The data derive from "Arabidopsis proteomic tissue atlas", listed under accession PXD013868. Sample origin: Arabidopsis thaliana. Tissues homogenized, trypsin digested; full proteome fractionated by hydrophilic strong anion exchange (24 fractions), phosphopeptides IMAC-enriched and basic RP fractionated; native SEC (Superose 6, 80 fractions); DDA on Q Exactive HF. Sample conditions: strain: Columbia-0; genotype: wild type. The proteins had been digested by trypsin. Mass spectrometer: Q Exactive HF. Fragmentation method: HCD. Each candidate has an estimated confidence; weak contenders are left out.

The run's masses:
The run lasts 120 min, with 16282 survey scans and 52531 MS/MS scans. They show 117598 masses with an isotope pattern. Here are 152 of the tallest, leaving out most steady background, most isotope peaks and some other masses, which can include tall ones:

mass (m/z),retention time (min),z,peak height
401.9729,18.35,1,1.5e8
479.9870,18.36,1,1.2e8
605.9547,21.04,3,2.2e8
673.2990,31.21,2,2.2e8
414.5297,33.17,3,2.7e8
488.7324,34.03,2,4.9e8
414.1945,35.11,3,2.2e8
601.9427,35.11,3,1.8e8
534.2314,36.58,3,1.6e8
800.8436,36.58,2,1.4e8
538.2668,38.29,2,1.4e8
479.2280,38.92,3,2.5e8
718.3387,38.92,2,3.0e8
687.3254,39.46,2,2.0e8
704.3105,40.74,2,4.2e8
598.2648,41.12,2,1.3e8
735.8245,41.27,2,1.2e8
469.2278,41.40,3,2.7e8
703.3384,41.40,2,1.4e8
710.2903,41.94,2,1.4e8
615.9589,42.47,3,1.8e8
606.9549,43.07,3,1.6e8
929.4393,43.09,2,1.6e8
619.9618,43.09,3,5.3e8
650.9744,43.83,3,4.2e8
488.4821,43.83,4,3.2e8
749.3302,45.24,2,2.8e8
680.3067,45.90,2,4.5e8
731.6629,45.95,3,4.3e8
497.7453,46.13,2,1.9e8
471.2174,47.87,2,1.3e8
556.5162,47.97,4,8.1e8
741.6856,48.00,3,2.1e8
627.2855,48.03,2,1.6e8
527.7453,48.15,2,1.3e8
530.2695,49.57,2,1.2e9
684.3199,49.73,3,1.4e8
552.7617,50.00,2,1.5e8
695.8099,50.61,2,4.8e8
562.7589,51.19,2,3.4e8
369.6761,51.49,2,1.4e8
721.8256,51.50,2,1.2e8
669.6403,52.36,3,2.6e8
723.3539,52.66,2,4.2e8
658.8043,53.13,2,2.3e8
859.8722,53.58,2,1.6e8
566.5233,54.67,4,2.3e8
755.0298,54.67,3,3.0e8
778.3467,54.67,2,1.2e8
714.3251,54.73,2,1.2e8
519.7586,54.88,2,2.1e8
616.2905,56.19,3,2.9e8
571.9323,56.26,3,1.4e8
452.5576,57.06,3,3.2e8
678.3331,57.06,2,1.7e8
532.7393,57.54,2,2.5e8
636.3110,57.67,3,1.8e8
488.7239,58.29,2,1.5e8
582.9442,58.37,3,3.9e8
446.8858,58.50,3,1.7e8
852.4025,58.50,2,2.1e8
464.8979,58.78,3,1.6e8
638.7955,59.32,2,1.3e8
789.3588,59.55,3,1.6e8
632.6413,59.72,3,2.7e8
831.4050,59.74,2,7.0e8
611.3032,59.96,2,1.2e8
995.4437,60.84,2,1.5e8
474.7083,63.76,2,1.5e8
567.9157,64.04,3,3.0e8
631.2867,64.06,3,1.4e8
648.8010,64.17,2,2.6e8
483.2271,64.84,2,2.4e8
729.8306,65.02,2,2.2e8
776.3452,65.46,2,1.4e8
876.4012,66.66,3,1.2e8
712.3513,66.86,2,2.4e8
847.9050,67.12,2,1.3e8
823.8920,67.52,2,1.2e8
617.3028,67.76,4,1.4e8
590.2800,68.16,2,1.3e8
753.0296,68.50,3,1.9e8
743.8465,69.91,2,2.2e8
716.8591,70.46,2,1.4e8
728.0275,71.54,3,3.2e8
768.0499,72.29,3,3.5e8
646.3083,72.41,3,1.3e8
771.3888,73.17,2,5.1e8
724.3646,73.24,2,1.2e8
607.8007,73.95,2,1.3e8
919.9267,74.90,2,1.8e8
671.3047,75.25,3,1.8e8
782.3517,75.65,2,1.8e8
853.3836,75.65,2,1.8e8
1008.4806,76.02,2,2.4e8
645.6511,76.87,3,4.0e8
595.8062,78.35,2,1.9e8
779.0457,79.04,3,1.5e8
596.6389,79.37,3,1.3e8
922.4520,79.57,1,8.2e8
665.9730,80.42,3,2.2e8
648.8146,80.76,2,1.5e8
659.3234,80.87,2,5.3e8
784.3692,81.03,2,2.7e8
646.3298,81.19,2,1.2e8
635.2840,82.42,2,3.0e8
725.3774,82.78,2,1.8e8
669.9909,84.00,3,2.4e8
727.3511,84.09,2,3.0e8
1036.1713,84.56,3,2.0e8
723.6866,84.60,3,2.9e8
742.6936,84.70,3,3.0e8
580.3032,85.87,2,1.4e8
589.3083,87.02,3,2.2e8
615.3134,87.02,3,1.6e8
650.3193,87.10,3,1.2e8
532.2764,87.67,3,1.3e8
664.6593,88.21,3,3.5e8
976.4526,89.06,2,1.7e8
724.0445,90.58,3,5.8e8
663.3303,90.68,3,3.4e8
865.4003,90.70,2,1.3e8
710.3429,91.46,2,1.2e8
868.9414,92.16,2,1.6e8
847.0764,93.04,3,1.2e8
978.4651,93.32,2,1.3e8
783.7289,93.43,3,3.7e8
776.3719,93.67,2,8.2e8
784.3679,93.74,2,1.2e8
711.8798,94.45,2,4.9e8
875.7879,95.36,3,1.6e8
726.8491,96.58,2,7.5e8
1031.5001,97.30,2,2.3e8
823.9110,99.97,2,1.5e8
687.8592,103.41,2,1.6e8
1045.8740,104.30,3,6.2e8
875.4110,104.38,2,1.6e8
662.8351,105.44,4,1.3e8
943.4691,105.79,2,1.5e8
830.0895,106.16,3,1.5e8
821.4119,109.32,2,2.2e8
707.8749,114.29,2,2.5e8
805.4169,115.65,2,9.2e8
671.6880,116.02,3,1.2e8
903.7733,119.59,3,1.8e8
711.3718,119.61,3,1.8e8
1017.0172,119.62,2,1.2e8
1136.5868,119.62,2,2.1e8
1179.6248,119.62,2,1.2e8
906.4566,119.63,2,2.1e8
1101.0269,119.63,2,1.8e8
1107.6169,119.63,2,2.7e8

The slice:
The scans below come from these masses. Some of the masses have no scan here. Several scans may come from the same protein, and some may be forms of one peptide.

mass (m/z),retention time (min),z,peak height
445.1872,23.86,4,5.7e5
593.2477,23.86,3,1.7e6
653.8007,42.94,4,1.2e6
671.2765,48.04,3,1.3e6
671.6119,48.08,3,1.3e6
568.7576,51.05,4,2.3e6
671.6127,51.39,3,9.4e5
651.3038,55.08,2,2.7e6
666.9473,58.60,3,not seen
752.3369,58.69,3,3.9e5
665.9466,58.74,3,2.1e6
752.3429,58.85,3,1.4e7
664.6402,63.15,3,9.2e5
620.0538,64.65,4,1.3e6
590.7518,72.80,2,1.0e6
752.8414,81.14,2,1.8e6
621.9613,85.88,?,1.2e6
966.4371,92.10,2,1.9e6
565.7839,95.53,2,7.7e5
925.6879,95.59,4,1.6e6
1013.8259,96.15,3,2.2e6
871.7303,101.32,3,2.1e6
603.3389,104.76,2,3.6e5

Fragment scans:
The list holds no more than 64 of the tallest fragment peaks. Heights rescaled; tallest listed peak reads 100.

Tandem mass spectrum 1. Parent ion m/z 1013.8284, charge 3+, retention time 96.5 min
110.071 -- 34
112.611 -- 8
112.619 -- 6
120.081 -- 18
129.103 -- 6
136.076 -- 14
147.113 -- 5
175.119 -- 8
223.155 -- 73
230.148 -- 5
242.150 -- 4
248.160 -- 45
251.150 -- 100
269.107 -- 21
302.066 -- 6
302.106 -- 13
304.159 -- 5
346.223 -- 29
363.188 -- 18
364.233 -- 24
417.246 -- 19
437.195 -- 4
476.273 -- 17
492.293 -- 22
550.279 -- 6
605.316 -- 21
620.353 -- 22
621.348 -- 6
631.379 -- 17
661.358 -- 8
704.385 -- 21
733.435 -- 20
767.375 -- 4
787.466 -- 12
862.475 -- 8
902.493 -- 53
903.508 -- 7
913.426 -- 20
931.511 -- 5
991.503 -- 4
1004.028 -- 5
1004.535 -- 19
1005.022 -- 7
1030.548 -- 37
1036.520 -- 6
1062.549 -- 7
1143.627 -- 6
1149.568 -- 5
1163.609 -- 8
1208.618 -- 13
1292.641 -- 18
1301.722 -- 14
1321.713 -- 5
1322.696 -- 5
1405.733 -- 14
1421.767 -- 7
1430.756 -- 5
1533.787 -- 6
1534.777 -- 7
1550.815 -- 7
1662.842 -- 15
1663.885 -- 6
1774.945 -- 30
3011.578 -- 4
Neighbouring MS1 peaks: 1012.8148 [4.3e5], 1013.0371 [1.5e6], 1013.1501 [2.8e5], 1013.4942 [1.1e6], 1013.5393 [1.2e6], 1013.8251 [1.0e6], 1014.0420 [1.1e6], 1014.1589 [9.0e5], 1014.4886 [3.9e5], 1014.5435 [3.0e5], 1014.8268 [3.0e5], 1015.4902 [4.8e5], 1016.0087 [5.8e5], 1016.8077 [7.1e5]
Peptide: MHPALSEFPSNSFYEGTLQN(+0.98)GVTIIER with an M+1 precursor
Probability: 90%
Source protein: Regulator of nonsense transcripts 1 homolog (UPF1, Q9FJR0)
Interpreted peaks:
175.119,y(1)
304.159,y(2)
417.246,y(3)
631.379,y(5)
787.466,y(7)
902.493,y(8)
1030.548,y(9)
1143.627,y(10)
1301.722,y(12)
1430.756,y(13)
269.107,b(2)
437.195,b(4)
550.279,b(5)
913.426,b(8)
1292.641,y(23)-H2O^2
110.071,imm(H)
120.081,imm(F)
136.076,imm(Y)

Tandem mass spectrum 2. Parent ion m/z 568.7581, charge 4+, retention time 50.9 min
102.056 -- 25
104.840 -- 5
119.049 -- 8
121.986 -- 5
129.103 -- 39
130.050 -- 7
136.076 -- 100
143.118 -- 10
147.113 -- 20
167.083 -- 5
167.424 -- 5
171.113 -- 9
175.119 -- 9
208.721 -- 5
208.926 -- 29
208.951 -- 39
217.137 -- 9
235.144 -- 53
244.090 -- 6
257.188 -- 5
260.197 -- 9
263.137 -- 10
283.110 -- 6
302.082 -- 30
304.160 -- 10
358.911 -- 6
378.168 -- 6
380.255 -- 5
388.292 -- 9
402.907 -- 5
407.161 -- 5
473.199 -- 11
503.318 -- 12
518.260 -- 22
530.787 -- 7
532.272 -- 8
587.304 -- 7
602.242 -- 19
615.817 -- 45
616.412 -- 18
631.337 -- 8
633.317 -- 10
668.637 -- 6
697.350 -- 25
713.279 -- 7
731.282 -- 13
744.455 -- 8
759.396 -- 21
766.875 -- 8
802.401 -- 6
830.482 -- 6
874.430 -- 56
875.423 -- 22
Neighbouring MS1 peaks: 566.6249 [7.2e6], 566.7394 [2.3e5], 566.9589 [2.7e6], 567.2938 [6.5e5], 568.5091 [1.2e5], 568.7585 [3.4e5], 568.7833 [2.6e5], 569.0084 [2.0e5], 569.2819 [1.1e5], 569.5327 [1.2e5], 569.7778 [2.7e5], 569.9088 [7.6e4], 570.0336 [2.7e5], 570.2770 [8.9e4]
Peptide: KDNDEEM(+15.99)YGNADEQLDKIK with an M+1 precursor
Probability: 99%
Source protein: SNW/SKI-interacting protein (SKIP, O80653)
Interpreted peaks:
147.113,y(1)
260.197,y(2)
388.292,y(3)
503.318,y(4)
744.455,y(6)
587.304,y(10)^2
615.817,y(11)^2
697.350,y(12)^2
473.199,b(4)
602.242,b(5)
731.282,b(6)
129.103,y(1)-H2O
713.279,b(6)-H2O
102.056,imm(E)
136.076,imm(Y)

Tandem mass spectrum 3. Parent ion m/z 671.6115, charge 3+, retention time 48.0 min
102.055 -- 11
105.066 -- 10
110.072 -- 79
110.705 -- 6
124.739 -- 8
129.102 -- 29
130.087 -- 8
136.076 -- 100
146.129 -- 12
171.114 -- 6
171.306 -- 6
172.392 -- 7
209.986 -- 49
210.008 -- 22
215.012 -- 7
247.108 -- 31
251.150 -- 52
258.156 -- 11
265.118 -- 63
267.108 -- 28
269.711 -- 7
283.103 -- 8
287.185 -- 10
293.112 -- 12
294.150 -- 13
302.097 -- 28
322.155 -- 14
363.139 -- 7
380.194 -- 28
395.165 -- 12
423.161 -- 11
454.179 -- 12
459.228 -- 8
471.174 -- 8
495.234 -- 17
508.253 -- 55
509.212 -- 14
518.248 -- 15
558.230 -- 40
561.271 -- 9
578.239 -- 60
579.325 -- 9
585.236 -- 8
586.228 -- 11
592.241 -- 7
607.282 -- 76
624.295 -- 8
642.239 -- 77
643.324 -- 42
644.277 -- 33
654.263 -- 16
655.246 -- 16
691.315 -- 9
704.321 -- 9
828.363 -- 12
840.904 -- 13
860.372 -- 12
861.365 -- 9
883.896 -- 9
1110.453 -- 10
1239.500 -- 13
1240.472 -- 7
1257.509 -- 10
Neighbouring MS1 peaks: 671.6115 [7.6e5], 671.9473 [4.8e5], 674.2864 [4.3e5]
Peptide: EYYSARDENEIGMC(+57.02)M(+15.99)K with an M+1 precursor
Probability: 80%
Source protein: Eukaryotic translation initiation factor 4G (EIF4G, Q76E23), if the peptide is right
Interpreted peaks:
294.150,y(2)
454.179,y(3)
642.239,y(5)
860.372,y(14)^2
293.112,b(2)
1257.509,b(10)
129.102,y(1)-H2O
130.087,y(1)-NH3
828.363,y(14)-CH4SO^2
1110.453,b(9)-H2O
1239.500,b(10)-H2O
1240.472,b(10)-NH3
102.055,a(1)
265.118,a(2)
136.076,imm(Y)

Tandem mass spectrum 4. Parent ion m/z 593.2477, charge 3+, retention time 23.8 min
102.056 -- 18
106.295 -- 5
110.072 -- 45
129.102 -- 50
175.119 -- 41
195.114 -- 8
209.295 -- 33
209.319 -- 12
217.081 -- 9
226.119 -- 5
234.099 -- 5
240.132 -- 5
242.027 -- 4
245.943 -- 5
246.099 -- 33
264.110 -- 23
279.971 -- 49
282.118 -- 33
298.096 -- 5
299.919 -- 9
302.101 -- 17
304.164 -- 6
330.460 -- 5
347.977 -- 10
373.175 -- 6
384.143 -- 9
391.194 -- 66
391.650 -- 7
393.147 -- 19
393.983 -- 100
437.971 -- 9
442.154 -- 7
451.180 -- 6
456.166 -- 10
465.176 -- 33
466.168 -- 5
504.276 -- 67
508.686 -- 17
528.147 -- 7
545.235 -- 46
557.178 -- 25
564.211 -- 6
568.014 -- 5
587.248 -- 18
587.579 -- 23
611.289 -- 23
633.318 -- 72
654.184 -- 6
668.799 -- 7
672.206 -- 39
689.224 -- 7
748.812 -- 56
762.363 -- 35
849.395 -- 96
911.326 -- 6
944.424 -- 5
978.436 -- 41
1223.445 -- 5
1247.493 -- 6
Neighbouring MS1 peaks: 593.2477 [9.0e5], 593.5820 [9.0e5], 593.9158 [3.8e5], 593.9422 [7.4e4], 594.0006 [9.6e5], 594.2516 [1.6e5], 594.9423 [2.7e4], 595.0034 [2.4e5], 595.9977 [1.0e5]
Peptide: GSHC(+57.02)DDKESEELSER
Probability: 99%
Source protein: hypothetical protein (AT9943_LOCUS20932, A0A7G2FJ32)
Interpreted peaks:
175.119,y(1)
304.164,y(2)
391.194,y(3)
504.276,y(4)
633.318,y(5)
762.363,y(6)
849.395,y(7)
978.436,y(8)
611.289,y(10)^2
668.799,y(11)^2
748.812,y(12)^2
282.118,b(3)
442.154,b(4)
557.178,b(5)
672.206,b(6)
465.176,b(8)^2
508.686,b(9)^2
373.175,y(6)-NH3^2
264.110,b(3)-H2O
654.184,b(6)-H2O
391.650,b(7)-H2O^2
911.326,b(8)-H2O
456.166,b(8)-H2O^2
564.211,b(10)-H2O^2
587.248,parent-H2O^3
587.579,parent-NH3^3
217.081,internal ES
298.096,internal HC(+57.02)
528.147,internal HC(+57.02)DD
102.056,imm(E)
110.072,imm(H)

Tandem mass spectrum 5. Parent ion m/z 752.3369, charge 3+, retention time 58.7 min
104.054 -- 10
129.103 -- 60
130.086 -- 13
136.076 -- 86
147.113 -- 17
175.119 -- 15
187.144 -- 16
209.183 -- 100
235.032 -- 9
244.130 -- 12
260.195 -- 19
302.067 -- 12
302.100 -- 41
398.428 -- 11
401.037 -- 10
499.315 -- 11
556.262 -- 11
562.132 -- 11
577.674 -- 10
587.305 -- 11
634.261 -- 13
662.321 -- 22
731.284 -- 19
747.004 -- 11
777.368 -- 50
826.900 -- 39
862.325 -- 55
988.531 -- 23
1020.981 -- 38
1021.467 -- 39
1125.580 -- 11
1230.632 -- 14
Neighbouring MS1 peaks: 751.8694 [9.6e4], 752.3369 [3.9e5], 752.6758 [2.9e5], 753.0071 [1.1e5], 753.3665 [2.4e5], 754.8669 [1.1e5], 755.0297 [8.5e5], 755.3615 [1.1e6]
Peptide: KDNDEEMYGNADEQLDKIK
Probability: 90%
Source protein: SNW/SKI-interacting protein (SKIP, O80653)
Interpreted peaks:
147.113,y(1)
260.195,y(2)
988.531,y(8)
587.305,y(10)^2
1230.632,y(11)
244.130,b(2)
731.284,b(6)
862.325,b(7)
129.103,y(1)-H2O
130.086,y(1)-NH3
104.054,imm(M)
136.076,imm(Y)

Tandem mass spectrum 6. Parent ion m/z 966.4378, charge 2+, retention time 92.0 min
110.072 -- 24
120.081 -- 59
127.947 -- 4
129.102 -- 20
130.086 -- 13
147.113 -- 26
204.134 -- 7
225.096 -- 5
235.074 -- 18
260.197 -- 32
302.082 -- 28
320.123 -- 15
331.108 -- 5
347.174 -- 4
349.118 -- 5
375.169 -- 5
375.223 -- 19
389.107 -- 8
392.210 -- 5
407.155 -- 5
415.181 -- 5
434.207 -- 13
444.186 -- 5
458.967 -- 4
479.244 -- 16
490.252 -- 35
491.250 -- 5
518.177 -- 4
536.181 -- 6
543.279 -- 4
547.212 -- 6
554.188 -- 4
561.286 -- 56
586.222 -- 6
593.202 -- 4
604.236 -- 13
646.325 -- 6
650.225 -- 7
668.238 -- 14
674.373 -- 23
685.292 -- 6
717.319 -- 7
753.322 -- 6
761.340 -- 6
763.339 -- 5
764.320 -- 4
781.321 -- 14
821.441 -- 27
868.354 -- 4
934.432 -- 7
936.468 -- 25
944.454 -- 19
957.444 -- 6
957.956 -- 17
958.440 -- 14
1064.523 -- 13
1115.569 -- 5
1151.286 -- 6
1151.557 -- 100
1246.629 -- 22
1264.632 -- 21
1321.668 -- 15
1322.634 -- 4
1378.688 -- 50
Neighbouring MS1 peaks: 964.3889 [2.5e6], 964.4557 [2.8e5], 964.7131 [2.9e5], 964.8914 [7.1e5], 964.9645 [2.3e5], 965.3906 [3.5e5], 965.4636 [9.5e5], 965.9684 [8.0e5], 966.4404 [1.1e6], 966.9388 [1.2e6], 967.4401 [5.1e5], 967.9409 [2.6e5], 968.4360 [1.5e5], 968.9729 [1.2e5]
Peptide: DGFSM(+15.99)GGISQDFLADDIK
Probability: 99%
Source protein: Regulator of nonsense transcripts 1 homolog (UPF1, Q9FJR0)
Interpreted peaks:
147.113,y(1)
260.197,y(2)
375.223,y(3)
490.252,y(4)
561.286,y(5)
674.373,y(6)
821.441,y(7)
936.468,y(8)
1064.523,y(9)
1151.557,y(10)
1264.632,y(11)
1321.668,y(12)
1378.688,y(13)
320.123,b(3)
407.155,b(4)
554.188,b(5)
668.238,b(7)
781.321,b(8)
868.354,b(9)
129.102,y(1)-H2O
130.086,y(1)-NH3
543.279,y(5)-H2O
1246.629,y(11)-H2O
536.181,b(5)-H2O
547.212,b(6)-CH4SO
593.202,b(6)-H2O
604.236,b(7)-CH4SO
650.225,b(7)-H2O
717.319,b(8)-CH4SO
753.322,a(8)
957.444,parent-H2O^2
235.074,internal SM(+15.99)
349.118,internal SM(+15.99)GG
375.169,internal M(+15.99)GGI
415.181,internal LADD
120.081,imm(F)

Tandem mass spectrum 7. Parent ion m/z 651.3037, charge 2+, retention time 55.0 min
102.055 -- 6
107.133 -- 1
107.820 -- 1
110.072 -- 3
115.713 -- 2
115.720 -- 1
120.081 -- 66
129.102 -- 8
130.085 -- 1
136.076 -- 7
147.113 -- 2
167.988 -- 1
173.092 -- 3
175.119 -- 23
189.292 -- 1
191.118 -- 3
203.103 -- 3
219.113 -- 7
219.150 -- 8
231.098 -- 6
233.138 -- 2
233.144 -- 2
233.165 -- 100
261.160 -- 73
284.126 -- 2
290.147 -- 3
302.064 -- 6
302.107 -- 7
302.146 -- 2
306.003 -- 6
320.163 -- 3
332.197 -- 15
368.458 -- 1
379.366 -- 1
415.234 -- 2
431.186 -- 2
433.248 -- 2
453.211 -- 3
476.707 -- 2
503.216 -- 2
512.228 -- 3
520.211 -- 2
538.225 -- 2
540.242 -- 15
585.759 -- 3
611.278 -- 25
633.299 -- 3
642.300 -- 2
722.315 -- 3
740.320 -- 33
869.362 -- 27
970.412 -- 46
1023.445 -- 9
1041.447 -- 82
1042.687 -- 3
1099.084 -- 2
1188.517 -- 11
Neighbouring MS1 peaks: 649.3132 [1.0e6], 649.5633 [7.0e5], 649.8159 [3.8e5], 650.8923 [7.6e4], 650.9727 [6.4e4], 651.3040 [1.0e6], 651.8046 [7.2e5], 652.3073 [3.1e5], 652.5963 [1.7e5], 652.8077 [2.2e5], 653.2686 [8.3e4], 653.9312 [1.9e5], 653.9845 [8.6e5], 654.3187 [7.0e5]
Peptide: LFATEEASYDR
Probability: 99%
Source protein: Quinoprotein amine dehydrogenase, beta chain-like RIC1-like guanyl-nucleotide exchange factor (At5g28350, F4K735)
Interpreted peaks:
175.119,y(1)
290.147,y(2)
453.211,y(3)
540.242,y(4)
611.278,y(5)
740.320,y(6)
869.362,y(7)
970.412,y(8)
1041.447,y(9)
1188.517,y(10)
261.160,b(2)
332.197,b(3)
433.248,b(4)
722.315,y(6)-H2O
476.707,y(8)-H2O^2
1023.445,y(9)-H2O
512.228,y(9)-H2O^2
585.759,y(10)-H2O^2
415.234,b(4)-H2O
233.165,a(2)
642.300,parent-H2O^2
173.092,internal AT
191.118,internal FA-CO
203.103,internal TE-CO
219.113,internal FA
231.098,internal TE
320.163,internal FAT
102.055,imm(E)
120.081,imm(F)
136.076,imm(Y)

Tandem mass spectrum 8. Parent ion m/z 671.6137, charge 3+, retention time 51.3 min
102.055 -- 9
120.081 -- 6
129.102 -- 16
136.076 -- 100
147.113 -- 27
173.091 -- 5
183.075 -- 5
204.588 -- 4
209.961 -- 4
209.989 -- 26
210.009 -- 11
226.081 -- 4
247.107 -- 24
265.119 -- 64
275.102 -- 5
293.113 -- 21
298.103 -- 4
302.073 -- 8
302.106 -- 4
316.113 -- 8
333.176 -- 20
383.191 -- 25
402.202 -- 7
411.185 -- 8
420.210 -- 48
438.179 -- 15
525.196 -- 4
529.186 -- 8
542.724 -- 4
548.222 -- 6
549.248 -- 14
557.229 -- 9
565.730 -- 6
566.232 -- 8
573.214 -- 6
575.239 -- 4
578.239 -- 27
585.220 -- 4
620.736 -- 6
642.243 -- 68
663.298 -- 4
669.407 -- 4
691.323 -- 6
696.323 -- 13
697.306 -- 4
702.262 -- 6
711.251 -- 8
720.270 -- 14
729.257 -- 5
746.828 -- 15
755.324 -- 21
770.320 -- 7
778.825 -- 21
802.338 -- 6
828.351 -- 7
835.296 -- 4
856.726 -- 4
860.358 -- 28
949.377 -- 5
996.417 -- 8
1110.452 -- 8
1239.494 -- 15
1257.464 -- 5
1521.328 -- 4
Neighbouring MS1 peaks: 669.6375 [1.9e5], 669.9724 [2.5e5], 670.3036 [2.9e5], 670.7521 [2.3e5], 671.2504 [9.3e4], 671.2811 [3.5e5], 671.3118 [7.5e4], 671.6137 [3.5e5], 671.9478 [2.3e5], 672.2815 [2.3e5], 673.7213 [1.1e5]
Peptide: EYYSARDENEIGM(+15.99)C(+57.02)MK with an M+1 precursor
Probability: 80%
Competing matches: EYYSARDENEIGMC(+57.02)M(+15.99)K with an M+1 precursor, probability 10%
Too few site-determining ions to place the modification firmly.
Source protein: Eukaryotic translation initiation factor 4G (EIF4G, Q76E23)
Interpreted peaks for the first candidate:
147.113,y(1)
438.179,y(3)
585.220,y(4)
642.243,y(5)
755.324,y(6)
778.825,y(13)^2
860.358,y(14)^2
293.113,b(2)
129.102,y(1)-H2O
578.239,y(5)-CH4SO
691.323,y(6)-CH4SO
746.828,y(13)-CH4SO^2
770.320,y(13)-NH3^2
275.102,b(2)-H2O
525.196,b(4)-H2O
996.417,b(8)-H2O
1110.452,b(9)-H2O
1239.494,b(10)-H2O
620.736,b(10)-NH3^2
102.055,a(1)
265.119,a(2)
136.076,imm(Y)

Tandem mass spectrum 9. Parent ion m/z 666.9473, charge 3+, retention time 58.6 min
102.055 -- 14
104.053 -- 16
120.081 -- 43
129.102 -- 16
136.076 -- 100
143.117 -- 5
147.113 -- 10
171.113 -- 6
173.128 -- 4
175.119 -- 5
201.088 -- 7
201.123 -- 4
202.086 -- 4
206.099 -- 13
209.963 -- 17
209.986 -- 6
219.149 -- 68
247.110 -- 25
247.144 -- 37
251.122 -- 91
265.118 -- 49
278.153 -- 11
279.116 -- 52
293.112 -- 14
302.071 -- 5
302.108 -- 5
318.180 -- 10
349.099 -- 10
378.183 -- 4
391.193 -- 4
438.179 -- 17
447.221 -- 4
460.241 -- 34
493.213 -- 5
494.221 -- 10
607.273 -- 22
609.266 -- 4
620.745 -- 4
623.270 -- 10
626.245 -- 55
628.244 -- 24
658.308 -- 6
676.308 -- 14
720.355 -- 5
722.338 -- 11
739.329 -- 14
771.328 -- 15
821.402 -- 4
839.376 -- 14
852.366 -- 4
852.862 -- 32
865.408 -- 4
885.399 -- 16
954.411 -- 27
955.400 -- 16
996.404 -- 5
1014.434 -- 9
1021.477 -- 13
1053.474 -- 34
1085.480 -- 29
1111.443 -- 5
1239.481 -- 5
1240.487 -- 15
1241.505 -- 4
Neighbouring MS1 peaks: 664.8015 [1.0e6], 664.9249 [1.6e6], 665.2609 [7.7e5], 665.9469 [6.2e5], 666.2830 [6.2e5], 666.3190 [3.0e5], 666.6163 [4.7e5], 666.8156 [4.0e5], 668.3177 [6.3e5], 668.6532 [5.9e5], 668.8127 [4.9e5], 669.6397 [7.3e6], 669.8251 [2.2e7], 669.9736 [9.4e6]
Peptide: EYYSARDEN(+0.98)EIGMC(+57.02)MK with an M+2 precursor
Probability: 70%
Competing matches: EYYSARDENEIGMC(+57.02)MK with an M+3 precursor, probability 20%
The extra dalton could be deamidation or an isotope peak.
Source protein: Eukaryotic translation initiation factor 4G (EIF4G, Q76E23)
Interpreted peaks for the first candidate:
147.113,y(1)
278.153,y(2)
438.179,y(3)
626.245,y(5)
739.329,y(6)
771.328,y(13)^2
852.862,y(14)^2
293.112,b(2)
1014.434,b(8)
129.102,y(1)-H2O
996.404,b(8)-H2O
1111.443,b(9)-H2O
1240.487,b(10)-H2O
620.745,b(10)-H2O^2
102.055,a(1)
265.118,a(2)
349.099,internal GMC(+57.02)
104.053,imm(M)
136.076,imm(Y)

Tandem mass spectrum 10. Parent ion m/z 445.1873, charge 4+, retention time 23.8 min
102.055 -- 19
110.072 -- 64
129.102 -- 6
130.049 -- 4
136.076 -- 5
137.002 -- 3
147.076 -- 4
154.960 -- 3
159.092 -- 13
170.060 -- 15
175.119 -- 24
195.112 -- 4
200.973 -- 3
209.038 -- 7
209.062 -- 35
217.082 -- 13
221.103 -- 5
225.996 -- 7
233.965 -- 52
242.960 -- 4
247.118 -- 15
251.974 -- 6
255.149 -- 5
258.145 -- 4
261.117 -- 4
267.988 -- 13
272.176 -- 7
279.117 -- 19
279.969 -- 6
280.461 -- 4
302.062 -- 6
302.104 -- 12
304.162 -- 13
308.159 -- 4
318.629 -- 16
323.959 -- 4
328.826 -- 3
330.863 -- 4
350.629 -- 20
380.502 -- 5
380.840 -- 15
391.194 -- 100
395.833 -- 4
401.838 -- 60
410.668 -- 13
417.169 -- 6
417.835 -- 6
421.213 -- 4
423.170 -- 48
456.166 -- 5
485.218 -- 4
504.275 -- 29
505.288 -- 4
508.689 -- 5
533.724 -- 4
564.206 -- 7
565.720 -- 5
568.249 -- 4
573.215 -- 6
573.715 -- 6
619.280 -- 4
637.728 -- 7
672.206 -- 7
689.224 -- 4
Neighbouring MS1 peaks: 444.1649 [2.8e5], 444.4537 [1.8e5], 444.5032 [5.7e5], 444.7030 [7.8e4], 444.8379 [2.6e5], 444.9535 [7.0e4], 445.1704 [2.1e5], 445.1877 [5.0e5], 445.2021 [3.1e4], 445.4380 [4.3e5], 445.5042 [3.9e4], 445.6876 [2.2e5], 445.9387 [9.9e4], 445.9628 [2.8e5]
The same neutral mass as scan 4, in a different charge state and at about the same time. Shared peaks include scan 4's b(6), b(9)^2, y(1), y(2), y(3) and y(4).
Peptide: GSHC(+57.02)DDKESEELSER
Probability: 99%
Source protein: hypothetical protein (AT9943_LOCUS20932, A0A7G2FJ32)
Interpreted peaks:
175.119,y(1)
304.162,y(2)
391.194,y(3)
504.275,y(4)
672.206,b(6)
508.689,b(9)^2
573.215,b(10)^2
637.728,b(11)^2
308.159,y(5)-H2O^2
456.166,b(8)-H2O^2
564.206,b(10)-H2O^2
102.055,imm(E)
110.072,imm(H)
573.715,b(10)^2 13C

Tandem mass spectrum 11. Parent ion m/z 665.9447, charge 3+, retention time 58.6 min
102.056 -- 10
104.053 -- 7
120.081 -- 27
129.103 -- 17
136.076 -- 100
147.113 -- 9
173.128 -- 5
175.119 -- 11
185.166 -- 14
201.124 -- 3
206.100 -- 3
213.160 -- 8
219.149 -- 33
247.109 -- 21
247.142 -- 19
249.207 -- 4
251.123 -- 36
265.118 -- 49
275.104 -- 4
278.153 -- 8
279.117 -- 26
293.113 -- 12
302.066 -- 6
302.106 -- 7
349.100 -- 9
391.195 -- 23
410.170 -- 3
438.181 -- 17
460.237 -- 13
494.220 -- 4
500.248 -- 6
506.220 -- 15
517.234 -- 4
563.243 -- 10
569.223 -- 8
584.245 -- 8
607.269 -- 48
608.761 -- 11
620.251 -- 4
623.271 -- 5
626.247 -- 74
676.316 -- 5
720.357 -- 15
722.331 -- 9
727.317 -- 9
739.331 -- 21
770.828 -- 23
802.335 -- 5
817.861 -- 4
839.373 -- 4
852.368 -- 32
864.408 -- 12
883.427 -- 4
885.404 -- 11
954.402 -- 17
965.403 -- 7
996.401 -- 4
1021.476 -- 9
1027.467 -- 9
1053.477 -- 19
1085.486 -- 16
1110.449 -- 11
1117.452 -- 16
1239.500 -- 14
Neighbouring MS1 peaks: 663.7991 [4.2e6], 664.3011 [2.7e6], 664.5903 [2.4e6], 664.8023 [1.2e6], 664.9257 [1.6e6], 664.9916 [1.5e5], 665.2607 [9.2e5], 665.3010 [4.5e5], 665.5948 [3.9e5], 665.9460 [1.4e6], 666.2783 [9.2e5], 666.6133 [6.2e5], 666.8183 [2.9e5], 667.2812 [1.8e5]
Peptide: EYYSARDENEIGMC(+57.02)MK
Probability: 99%
Source protein: Eukaryotic translation initiation factor 4G (EIF4G, Q76E23)
Interpreted peaks:
147.113,y(1)
278.153,y(2)
438.181,y(3)
569.223,y(4)
626.247,y(5)
739.331,y(6)
727.317,y(12)^2
770.828,y(13)^2
852.368,y(14)^2
293.113,b(2)
129.103,y(1)-H2O
275.104,b(2)-H2O
996.401,b(8)-H2O
1110.449,b(9)-H2O
1239.500,b(10)-H2O
620.251,b(10)-H2O^2
102.056,a(1)
265.118,a(2)
349.100,internal GMC(+57.02)
104.053,imm(M)
136.076,imm(Y)

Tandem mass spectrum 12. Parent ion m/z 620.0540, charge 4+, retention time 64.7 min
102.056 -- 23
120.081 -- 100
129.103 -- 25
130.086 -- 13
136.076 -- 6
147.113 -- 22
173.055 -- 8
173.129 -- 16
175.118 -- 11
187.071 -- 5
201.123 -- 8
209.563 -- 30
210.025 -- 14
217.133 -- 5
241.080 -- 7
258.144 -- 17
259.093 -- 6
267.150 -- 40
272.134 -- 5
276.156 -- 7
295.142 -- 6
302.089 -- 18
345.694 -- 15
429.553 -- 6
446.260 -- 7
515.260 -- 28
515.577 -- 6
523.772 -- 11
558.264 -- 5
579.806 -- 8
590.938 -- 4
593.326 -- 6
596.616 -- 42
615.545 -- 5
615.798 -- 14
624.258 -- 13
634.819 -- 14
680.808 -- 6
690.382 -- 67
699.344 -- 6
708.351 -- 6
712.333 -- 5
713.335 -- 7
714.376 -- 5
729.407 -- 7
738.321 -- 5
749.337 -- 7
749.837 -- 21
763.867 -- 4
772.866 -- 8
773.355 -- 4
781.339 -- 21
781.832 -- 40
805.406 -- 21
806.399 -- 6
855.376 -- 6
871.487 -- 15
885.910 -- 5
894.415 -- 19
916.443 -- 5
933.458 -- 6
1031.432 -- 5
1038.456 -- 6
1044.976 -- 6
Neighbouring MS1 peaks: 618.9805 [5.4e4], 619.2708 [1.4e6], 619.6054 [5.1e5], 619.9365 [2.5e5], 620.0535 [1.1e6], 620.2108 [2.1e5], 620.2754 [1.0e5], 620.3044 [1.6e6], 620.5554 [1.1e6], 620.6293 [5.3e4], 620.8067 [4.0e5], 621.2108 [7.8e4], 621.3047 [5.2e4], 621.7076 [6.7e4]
Peptide: RDRPVEFEKEEEQDPFGLEK
Probability: 99%
Source protein: SNW/SKI-interacting protein (SKIP, O80653)
Interpreted peaks:
147.113,y(1)
276.156,y(2)
446.260,y(4)
593.326,y(5)
690.382,y(6)
345.694,y(6)^2
805.406,y(7)
933.458,y(8)
272.134,b(2)
515.260,b(8)^2
429.553,b(10)^3
708.351,b(11)^2
772.866,b(12)^2
515.577,b(12)^3
558.264,b(13)^3
894.415,b(14)^2
596.616,b(14)^3
1044.976,b(17)^2
129.103,y(1)-H2O
130.086,y(1)-NH3
258.144,y(2)-H2O
916.443,y(8)-NH3
634.819,b(10)-H2O^2
699.344,b(11)-H2O^2
763.867,b(12)-H2O^2
885.910,b(14)-NH3^2
615.545,parent-H2O^4
615.798,parent-NH3^4
241.080,internal EE-H2O
259.093,internal EE
102.056,imm(E)
120.081,imm(F)

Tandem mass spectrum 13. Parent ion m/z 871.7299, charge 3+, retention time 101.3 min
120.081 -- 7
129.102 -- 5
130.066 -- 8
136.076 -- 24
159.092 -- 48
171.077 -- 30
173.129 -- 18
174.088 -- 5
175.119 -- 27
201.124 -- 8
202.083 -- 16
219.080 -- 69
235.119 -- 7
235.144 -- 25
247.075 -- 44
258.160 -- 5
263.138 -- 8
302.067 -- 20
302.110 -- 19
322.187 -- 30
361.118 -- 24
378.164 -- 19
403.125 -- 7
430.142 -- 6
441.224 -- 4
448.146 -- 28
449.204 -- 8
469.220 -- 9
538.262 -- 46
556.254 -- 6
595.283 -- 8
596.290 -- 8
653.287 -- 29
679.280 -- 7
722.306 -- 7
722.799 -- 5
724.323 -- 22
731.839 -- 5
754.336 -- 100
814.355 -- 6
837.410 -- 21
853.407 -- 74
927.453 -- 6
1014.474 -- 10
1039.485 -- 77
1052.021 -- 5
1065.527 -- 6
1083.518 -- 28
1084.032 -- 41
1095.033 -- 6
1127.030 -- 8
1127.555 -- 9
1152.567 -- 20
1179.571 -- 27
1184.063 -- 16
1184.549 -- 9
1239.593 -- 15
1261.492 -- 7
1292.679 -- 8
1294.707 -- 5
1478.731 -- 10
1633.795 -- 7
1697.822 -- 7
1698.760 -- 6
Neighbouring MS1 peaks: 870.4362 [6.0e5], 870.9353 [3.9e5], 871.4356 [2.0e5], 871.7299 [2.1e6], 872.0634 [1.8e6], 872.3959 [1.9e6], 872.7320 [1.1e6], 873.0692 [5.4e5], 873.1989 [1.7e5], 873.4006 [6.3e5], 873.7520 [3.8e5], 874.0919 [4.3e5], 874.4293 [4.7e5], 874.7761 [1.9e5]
Peptide: DMNSPAYHPTM(+15.99)ISLWVTDSFER
Probability: 99%
Source protein: Eukaryotic translation initiation factor 4G (EIF4G, Q76E23)
Interpreted peaks:
175.119,y(1)
538.262,y(4)
653.287,y(5)
754.336,y(6)
853.407,y(7)
1039.485,y(8)
1152.567,y(9)
1239.593,y(10)
1697.822,y(14)
1083.518,y(18)^2
1127.030,y(19)^2
1184.063,y(20)^2
247.075,b(2)
361.118,b(3)
448.146,b(4)
1261.492,b(11)
1095.033,y(19)-CH4SO^2
430.142,b(4)-H2O
679.280,b(12)-NH3^2
722.306,b(13)-H2O^2
722.799,b(13)-NH3^2
219.080,a(2)
173.129,internal IS-CO
174.088,internal NS-CO
201.124,internal IS
202.083,internal NS
235.119,internal HP
469.220,internal PAYH
120.081,imm(F)
136.076,imm(Y)
159.092,imm(W)
Likely co-fragmented peptide: YVDALNNLIEGTDFR [z=2] - b(2) 263.138, y(2) 322.187, b(3) 378.164, b(4) 449.204, y(5) 595.283, y(6) 724.323, y(7) 837.410

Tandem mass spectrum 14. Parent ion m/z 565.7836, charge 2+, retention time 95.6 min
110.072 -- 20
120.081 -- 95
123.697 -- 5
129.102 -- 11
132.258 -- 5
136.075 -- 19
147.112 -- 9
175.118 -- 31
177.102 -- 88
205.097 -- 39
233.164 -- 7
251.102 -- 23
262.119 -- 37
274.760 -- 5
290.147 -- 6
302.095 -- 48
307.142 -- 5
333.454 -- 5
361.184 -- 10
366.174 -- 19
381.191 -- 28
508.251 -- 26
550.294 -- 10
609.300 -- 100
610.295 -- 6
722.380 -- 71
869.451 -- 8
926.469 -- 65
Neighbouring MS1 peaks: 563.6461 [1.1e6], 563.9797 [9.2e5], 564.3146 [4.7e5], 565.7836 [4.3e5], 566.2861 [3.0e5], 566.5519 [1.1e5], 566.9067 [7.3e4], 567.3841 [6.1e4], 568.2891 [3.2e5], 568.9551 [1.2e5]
Peptide: GFGFITFADR
Probability: 99%
Source protein: Glycine-rich RNA-binding protein RZ1C (RZ1C, Q8RWN5)
Interpreted peaks:
175.118,y(1)
290.147,y(2)
361.184,y(3)
508.251,y(4)
609.300,y(5)
722.380,y(6)
869.451,y(7)
926.469,y(8)
205.097,b(2)
262.119,b(3)
177.102,a(2)
120.081,imm(F)

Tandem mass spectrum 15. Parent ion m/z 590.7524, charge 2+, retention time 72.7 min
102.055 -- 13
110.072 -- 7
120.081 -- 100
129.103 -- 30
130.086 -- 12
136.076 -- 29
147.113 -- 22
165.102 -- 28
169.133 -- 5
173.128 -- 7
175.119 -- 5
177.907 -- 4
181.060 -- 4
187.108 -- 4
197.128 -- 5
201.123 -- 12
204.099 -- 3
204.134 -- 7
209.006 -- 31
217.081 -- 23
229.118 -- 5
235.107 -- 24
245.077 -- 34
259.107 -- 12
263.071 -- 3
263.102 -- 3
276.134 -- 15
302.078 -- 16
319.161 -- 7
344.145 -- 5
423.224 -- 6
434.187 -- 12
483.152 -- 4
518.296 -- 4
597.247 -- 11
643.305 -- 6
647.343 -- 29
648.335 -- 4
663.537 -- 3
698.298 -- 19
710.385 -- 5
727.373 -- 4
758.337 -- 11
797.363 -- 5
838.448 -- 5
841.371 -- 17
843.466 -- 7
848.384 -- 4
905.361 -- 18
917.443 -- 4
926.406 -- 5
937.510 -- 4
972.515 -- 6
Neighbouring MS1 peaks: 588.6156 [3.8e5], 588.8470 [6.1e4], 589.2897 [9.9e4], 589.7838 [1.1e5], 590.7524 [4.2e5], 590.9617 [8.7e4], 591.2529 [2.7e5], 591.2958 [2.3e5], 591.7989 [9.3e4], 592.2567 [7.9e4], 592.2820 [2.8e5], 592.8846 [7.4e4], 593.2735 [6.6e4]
Peptide: FQM(+15.99)DGYFEK
Probability: 99%
Source protein: Eukaryotic translation initiation factor 4G (EIF4G, Q76E23)
Interpreted peaks:
147.113,y(1)
423.224,y(3)
643.305,y(5)
758.337,y(6)
276.134,b(2)
905.361,b(7)
129.103,y(1)-H2O
130.086,y(1)-NH3
841.371,y(7)-CH4SO
259.107,b(2)-NH3
483.152,internal M(+15.99)DGY
102.055,imm(E)
120.081,imm(F)
136.076,imm(Y)

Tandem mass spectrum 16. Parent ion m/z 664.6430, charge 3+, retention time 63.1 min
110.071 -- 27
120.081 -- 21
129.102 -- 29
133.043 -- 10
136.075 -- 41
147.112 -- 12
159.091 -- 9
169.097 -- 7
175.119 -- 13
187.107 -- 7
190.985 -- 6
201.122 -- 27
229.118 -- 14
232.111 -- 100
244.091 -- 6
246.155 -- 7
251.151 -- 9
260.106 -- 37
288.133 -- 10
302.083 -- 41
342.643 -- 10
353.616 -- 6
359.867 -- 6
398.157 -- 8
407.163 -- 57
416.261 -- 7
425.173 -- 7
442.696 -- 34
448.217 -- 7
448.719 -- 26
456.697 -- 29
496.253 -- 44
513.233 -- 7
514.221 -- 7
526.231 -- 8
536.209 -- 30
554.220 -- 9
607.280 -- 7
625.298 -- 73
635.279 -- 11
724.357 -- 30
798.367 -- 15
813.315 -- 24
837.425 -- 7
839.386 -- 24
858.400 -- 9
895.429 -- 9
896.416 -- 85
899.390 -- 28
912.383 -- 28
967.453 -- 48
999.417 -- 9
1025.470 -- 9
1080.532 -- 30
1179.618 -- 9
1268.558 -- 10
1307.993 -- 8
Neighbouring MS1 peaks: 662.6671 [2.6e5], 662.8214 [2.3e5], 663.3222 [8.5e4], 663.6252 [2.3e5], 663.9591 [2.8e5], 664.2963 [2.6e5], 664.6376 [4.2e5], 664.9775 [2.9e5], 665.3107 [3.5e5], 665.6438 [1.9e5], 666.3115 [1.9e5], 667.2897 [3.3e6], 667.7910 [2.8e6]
Peptide: C(+57.02)VETGHEVLAGDVESYAR
Probability: 99%
Source protein: hypothetical protein (AT9943_LOCUS20932, A0A7G2FJ32)
Interpreted peaks:
175.119,y(1)
246.155,y(2)
496.253,y(4)
625.298,y(5)
724.357,y(6)
839.386,y(7)
896.416,y(8)
967.453,y(9)
1080.532,y(10)
1179.618,y(11)
260.106,b(2)
342.643,b(6)^2
813.315,b(7)
407.163,b(7)^2
912.383,b(8)
456.697,b(8)^2
1025.470,b(9)
513.233,b(9)^2
1268.558,b(12)
607.280,y(5)-H2O
858.400,y(16)-NH3^2
398.157,b(7)-H2O^2
133.043,a(1)
232.111,a(2)
201.122,internal VE-CO
229.118,internal VE
244.091,internal AGD
110.071,imm(H)
136.075,imm(Y)

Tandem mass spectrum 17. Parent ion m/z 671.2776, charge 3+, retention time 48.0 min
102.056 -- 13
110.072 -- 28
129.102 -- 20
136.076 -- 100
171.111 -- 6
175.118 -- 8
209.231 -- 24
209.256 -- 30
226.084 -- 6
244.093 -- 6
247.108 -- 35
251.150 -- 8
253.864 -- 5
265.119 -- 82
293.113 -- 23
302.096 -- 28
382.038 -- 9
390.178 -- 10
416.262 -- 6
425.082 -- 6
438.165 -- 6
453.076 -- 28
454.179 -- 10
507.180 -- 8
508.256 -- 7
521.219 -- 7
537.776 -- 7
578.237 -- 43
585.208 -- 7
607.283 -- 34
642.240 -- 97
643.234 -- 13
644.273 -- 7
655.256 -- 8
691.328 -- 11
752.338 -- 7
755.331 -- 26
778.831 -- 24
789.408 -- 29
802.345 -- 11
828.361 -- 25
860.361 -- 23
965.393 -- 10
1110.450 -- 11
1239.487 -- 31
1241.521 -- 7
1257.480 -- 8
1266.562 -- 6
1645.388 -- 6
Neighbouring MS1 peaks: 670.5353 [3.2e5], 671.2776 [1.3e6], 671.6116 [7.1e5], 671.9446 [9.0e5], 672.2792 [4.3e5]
Compared with scan 11, this peptide measures about 16.00 Da heavier. The peaks in common include that scan's b(2). Moved by the same mass, divided by the ion's charge: scan 11's y(3) to 454.179, y(5) to 642.240, y(6) to 755.331, y(13)^2 to 778.831, y(14)^2 to 860.361.
Peptide: EYYSARDENEIGMC(+57.02)M(+15.99)K
Probability: 85%
Source protein: Eukaryotic translation initiation factor 4G (EIF4G, Q76E23)
Interpreted peaks:
454.179,y(3)
642.240,y(5)
755.331,y(6)
778.831,y(13)^2
860.361,y(14)^2
293.113,b(2)
129.102,y(1)-H2O
390.178,y(3)-CH4SO
521.219,y(4)-CH4SO
691.328,y(6)-CH4SO
828.361,y(14)-CH4SO^2
438.165,b(3)-H2O
752.338,b(6)-H2O
1110.450,b(9)-H2O
1239.487,b(10)-H2O
102.056,a(1)
265.119,a(2)
171.111,internal IG
226.084,internal EN-H2O
244.093,internal EN
136.076,imm(Y)

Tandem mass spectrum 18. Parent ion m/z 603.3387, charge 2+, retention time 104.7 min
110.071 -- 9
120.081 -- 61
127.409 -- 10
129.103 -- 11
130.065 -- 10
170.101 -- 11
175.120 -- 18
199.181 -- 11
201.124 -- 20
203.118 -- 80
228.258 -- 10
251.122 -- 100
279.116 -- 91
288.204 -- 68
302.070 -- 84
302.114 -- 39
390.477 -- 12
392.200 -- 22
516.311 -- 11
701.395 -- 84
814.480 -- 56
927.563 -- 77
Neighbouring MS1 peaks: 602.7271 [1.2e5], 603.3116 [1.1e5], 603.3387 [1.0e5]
Peptide: FMLINAIDLR
Probability: 99%
Source protein: Eukaryotic translation initiation factor 4G (EIF4G, Q76E23)
Interpreted peaks:
175.120,y(1)
288.204,y(2)
516.311,y(4)
701.395,y(6)
814.480,y(7)
927.563,y(8)
279.116,b(2)
392.200,b(3)
251.122,a(2)
120.081,imm(F)

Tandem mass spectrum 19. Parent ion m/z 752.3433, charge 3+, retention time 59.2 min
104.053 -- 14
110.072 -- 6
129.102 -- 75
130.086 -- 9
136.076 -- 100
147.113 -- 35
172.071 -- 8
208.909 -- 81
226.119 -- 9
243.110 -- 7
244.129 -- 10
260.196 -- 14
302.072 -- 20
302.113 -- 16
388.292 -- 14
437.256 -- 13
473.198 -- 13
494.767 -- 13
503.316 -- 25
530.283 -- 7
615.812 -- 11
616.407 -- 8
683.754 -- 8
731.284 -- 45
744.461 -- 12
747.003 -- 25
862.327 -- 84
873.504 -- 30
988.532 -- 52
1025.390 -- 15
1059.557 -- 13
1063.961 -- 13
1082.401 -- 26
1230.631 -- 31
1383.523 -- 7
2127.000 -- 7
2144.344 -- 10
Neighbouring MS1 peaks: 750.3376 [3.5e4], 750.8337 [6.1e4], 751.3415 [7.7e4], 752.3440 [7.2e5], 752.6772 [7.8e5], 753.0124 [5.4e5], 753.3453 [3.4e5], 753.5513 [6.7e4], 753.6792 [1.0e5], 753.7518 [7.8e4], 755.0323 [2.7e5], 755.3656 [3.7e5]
The same precursor as scan 5. Shared peaks include scan 5's b(2), b(6), b(7), y(1), y(2), y(8) and y(11).
Peptide: KDNDEEMYGNADEQLDKIK
Probability: 99%
Source protein: SNW/SKI-interacting protein (SKIP, O80653)
Interpreted peaks:
147.113,y(1)
260.196,y(2)
388.292,y(3)
503.316,y(4)
616.407,y(5)
744.461,y(6)
873.504,y(7)
437.256,y(7)^2
988.532,y(8)
494.767,y(8)^2
1059.557,y(9)
530.283,y(9)^2
1230.631,y(11)
615.812,y(11)^2
1063.961,y(18)^2
244.129,b(2)
473.198,b(4)
731.284,b(6)
862.327,b(7)
1025.390,b(8)
1082.401,b(9)
129.102,y(1)-H2O
130.086,y(1)-NH3
226.119,b(2)-H2O
172.071,internal GN
243.110,internal GNA
104.053,imm(M)
136.076,imm(Y)

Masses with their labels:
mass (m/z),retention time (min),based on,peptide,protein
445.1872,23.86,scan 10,GSHC(+57.02)DDKESEELSER,hypothetical protein (A0A7G2FJ32)
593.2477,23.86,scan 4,GSHC(+57.02)DDKESEELSER,hypothetical protein (A0A7G2FJ32)
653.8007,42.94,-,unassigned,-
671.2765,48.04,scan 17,EYYSARDENEIGMC(+57.02)M(+15.99)K,EIF4G
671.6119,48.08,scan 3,EYYSARDENEIGMC(+57.02)M(+15.99)K with an M+1 precursor (uncertain),"EIF4G, if the peptide is right"
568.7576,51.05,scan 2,KDNDEEM(+15.99)YGNADEQLDKIK with an M+1 precursor,SKIP
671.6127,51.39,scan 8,EYYSARDENEIGM(+15.99)C(+57.02)MK with an M+1 precursor (site uncertain),EIF4G
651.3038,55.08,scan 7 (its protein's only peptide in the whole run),LFATEEASYDR,"Quinoprotein amine dehydrogenase, beta chain-like RIC1-like guanyl-nucleotide exchange factor (F4K735) (rests on one peptide)"
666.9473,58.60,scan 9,EYYSARDEN(+0.98)EIGMC(+57.02)MK with an M+2 precursor (uncertain),EIF4G
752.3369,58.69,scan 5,KDNDEEMYGNADEQLDKIK,SKIP
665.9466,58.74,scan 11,EYYSARDENEIGMC(+57.02)MK,EIF4G
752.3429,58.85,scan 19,KDNDEEMYGNADEQLDKIK,SKIP
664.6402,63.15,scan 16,C(+57.02)VETGHEVLAGDVESYAR,hypothetical protein (A0A7G2FJ32)
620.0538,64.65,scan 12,RDRPVEFEKEEEQDPFGLEK,SKIP
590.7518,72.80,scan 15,FQM(+15.99)DGYFEK,EIF4G
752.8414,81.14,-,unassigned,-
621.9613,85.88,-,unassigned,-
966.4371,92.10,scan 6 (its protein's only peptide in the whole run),DGFSM(+15.99)GGISQDFLADDIK,UPF1 (rests on one peptide)
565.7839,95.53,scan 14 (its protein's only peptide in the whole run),GFGFITFADR,RZ1C (rests on one peptide)
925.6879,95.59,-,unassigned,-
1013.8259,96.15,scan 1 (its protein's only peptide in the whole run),MHPALSEFPSNSFYEGTLQN(+0.98)GVTIIER with an M+1 precursor,UPF1 (rests on one peptide)
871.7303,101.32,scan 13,DMNSPAYHPTM(+15.99)ISLWVTDSFER,EIF4G
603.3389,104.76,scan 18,FMLINAIDLR,EIF4G

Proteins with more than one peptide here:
- Scans 1 and 6: 2 peptides of Regulator of nonsense transcripts 1 homolog (UPF1, Q9FJR0). These scans cover residues 724-750 and 1096-1113 of its 1254 residues.
- Scans 2, 5, 12 and 19: 2 peptides of SNW/SKI-interacting protein (SKIP, O80653). These scans cover residues 502-520 and 542-561 of its 613 residues.
- Scans 4, 10 and 16: 2 peptides of hypothetical protein (AT9943_LOCUS20932, A0A7G2FJ32). These scans cover residues 638-655 and 774-788 of its 814 residues.
- Scans 8, 9, 11, 13, 15, 17 and 18: 4 peptides of Eukaryotic translation initiation factor 4G (EIF4G, Q76E23). These scans cover residues 1283-1291, 1307-1316 and 1550-1587 of its 1727 residues. Scan 3 may belong here too.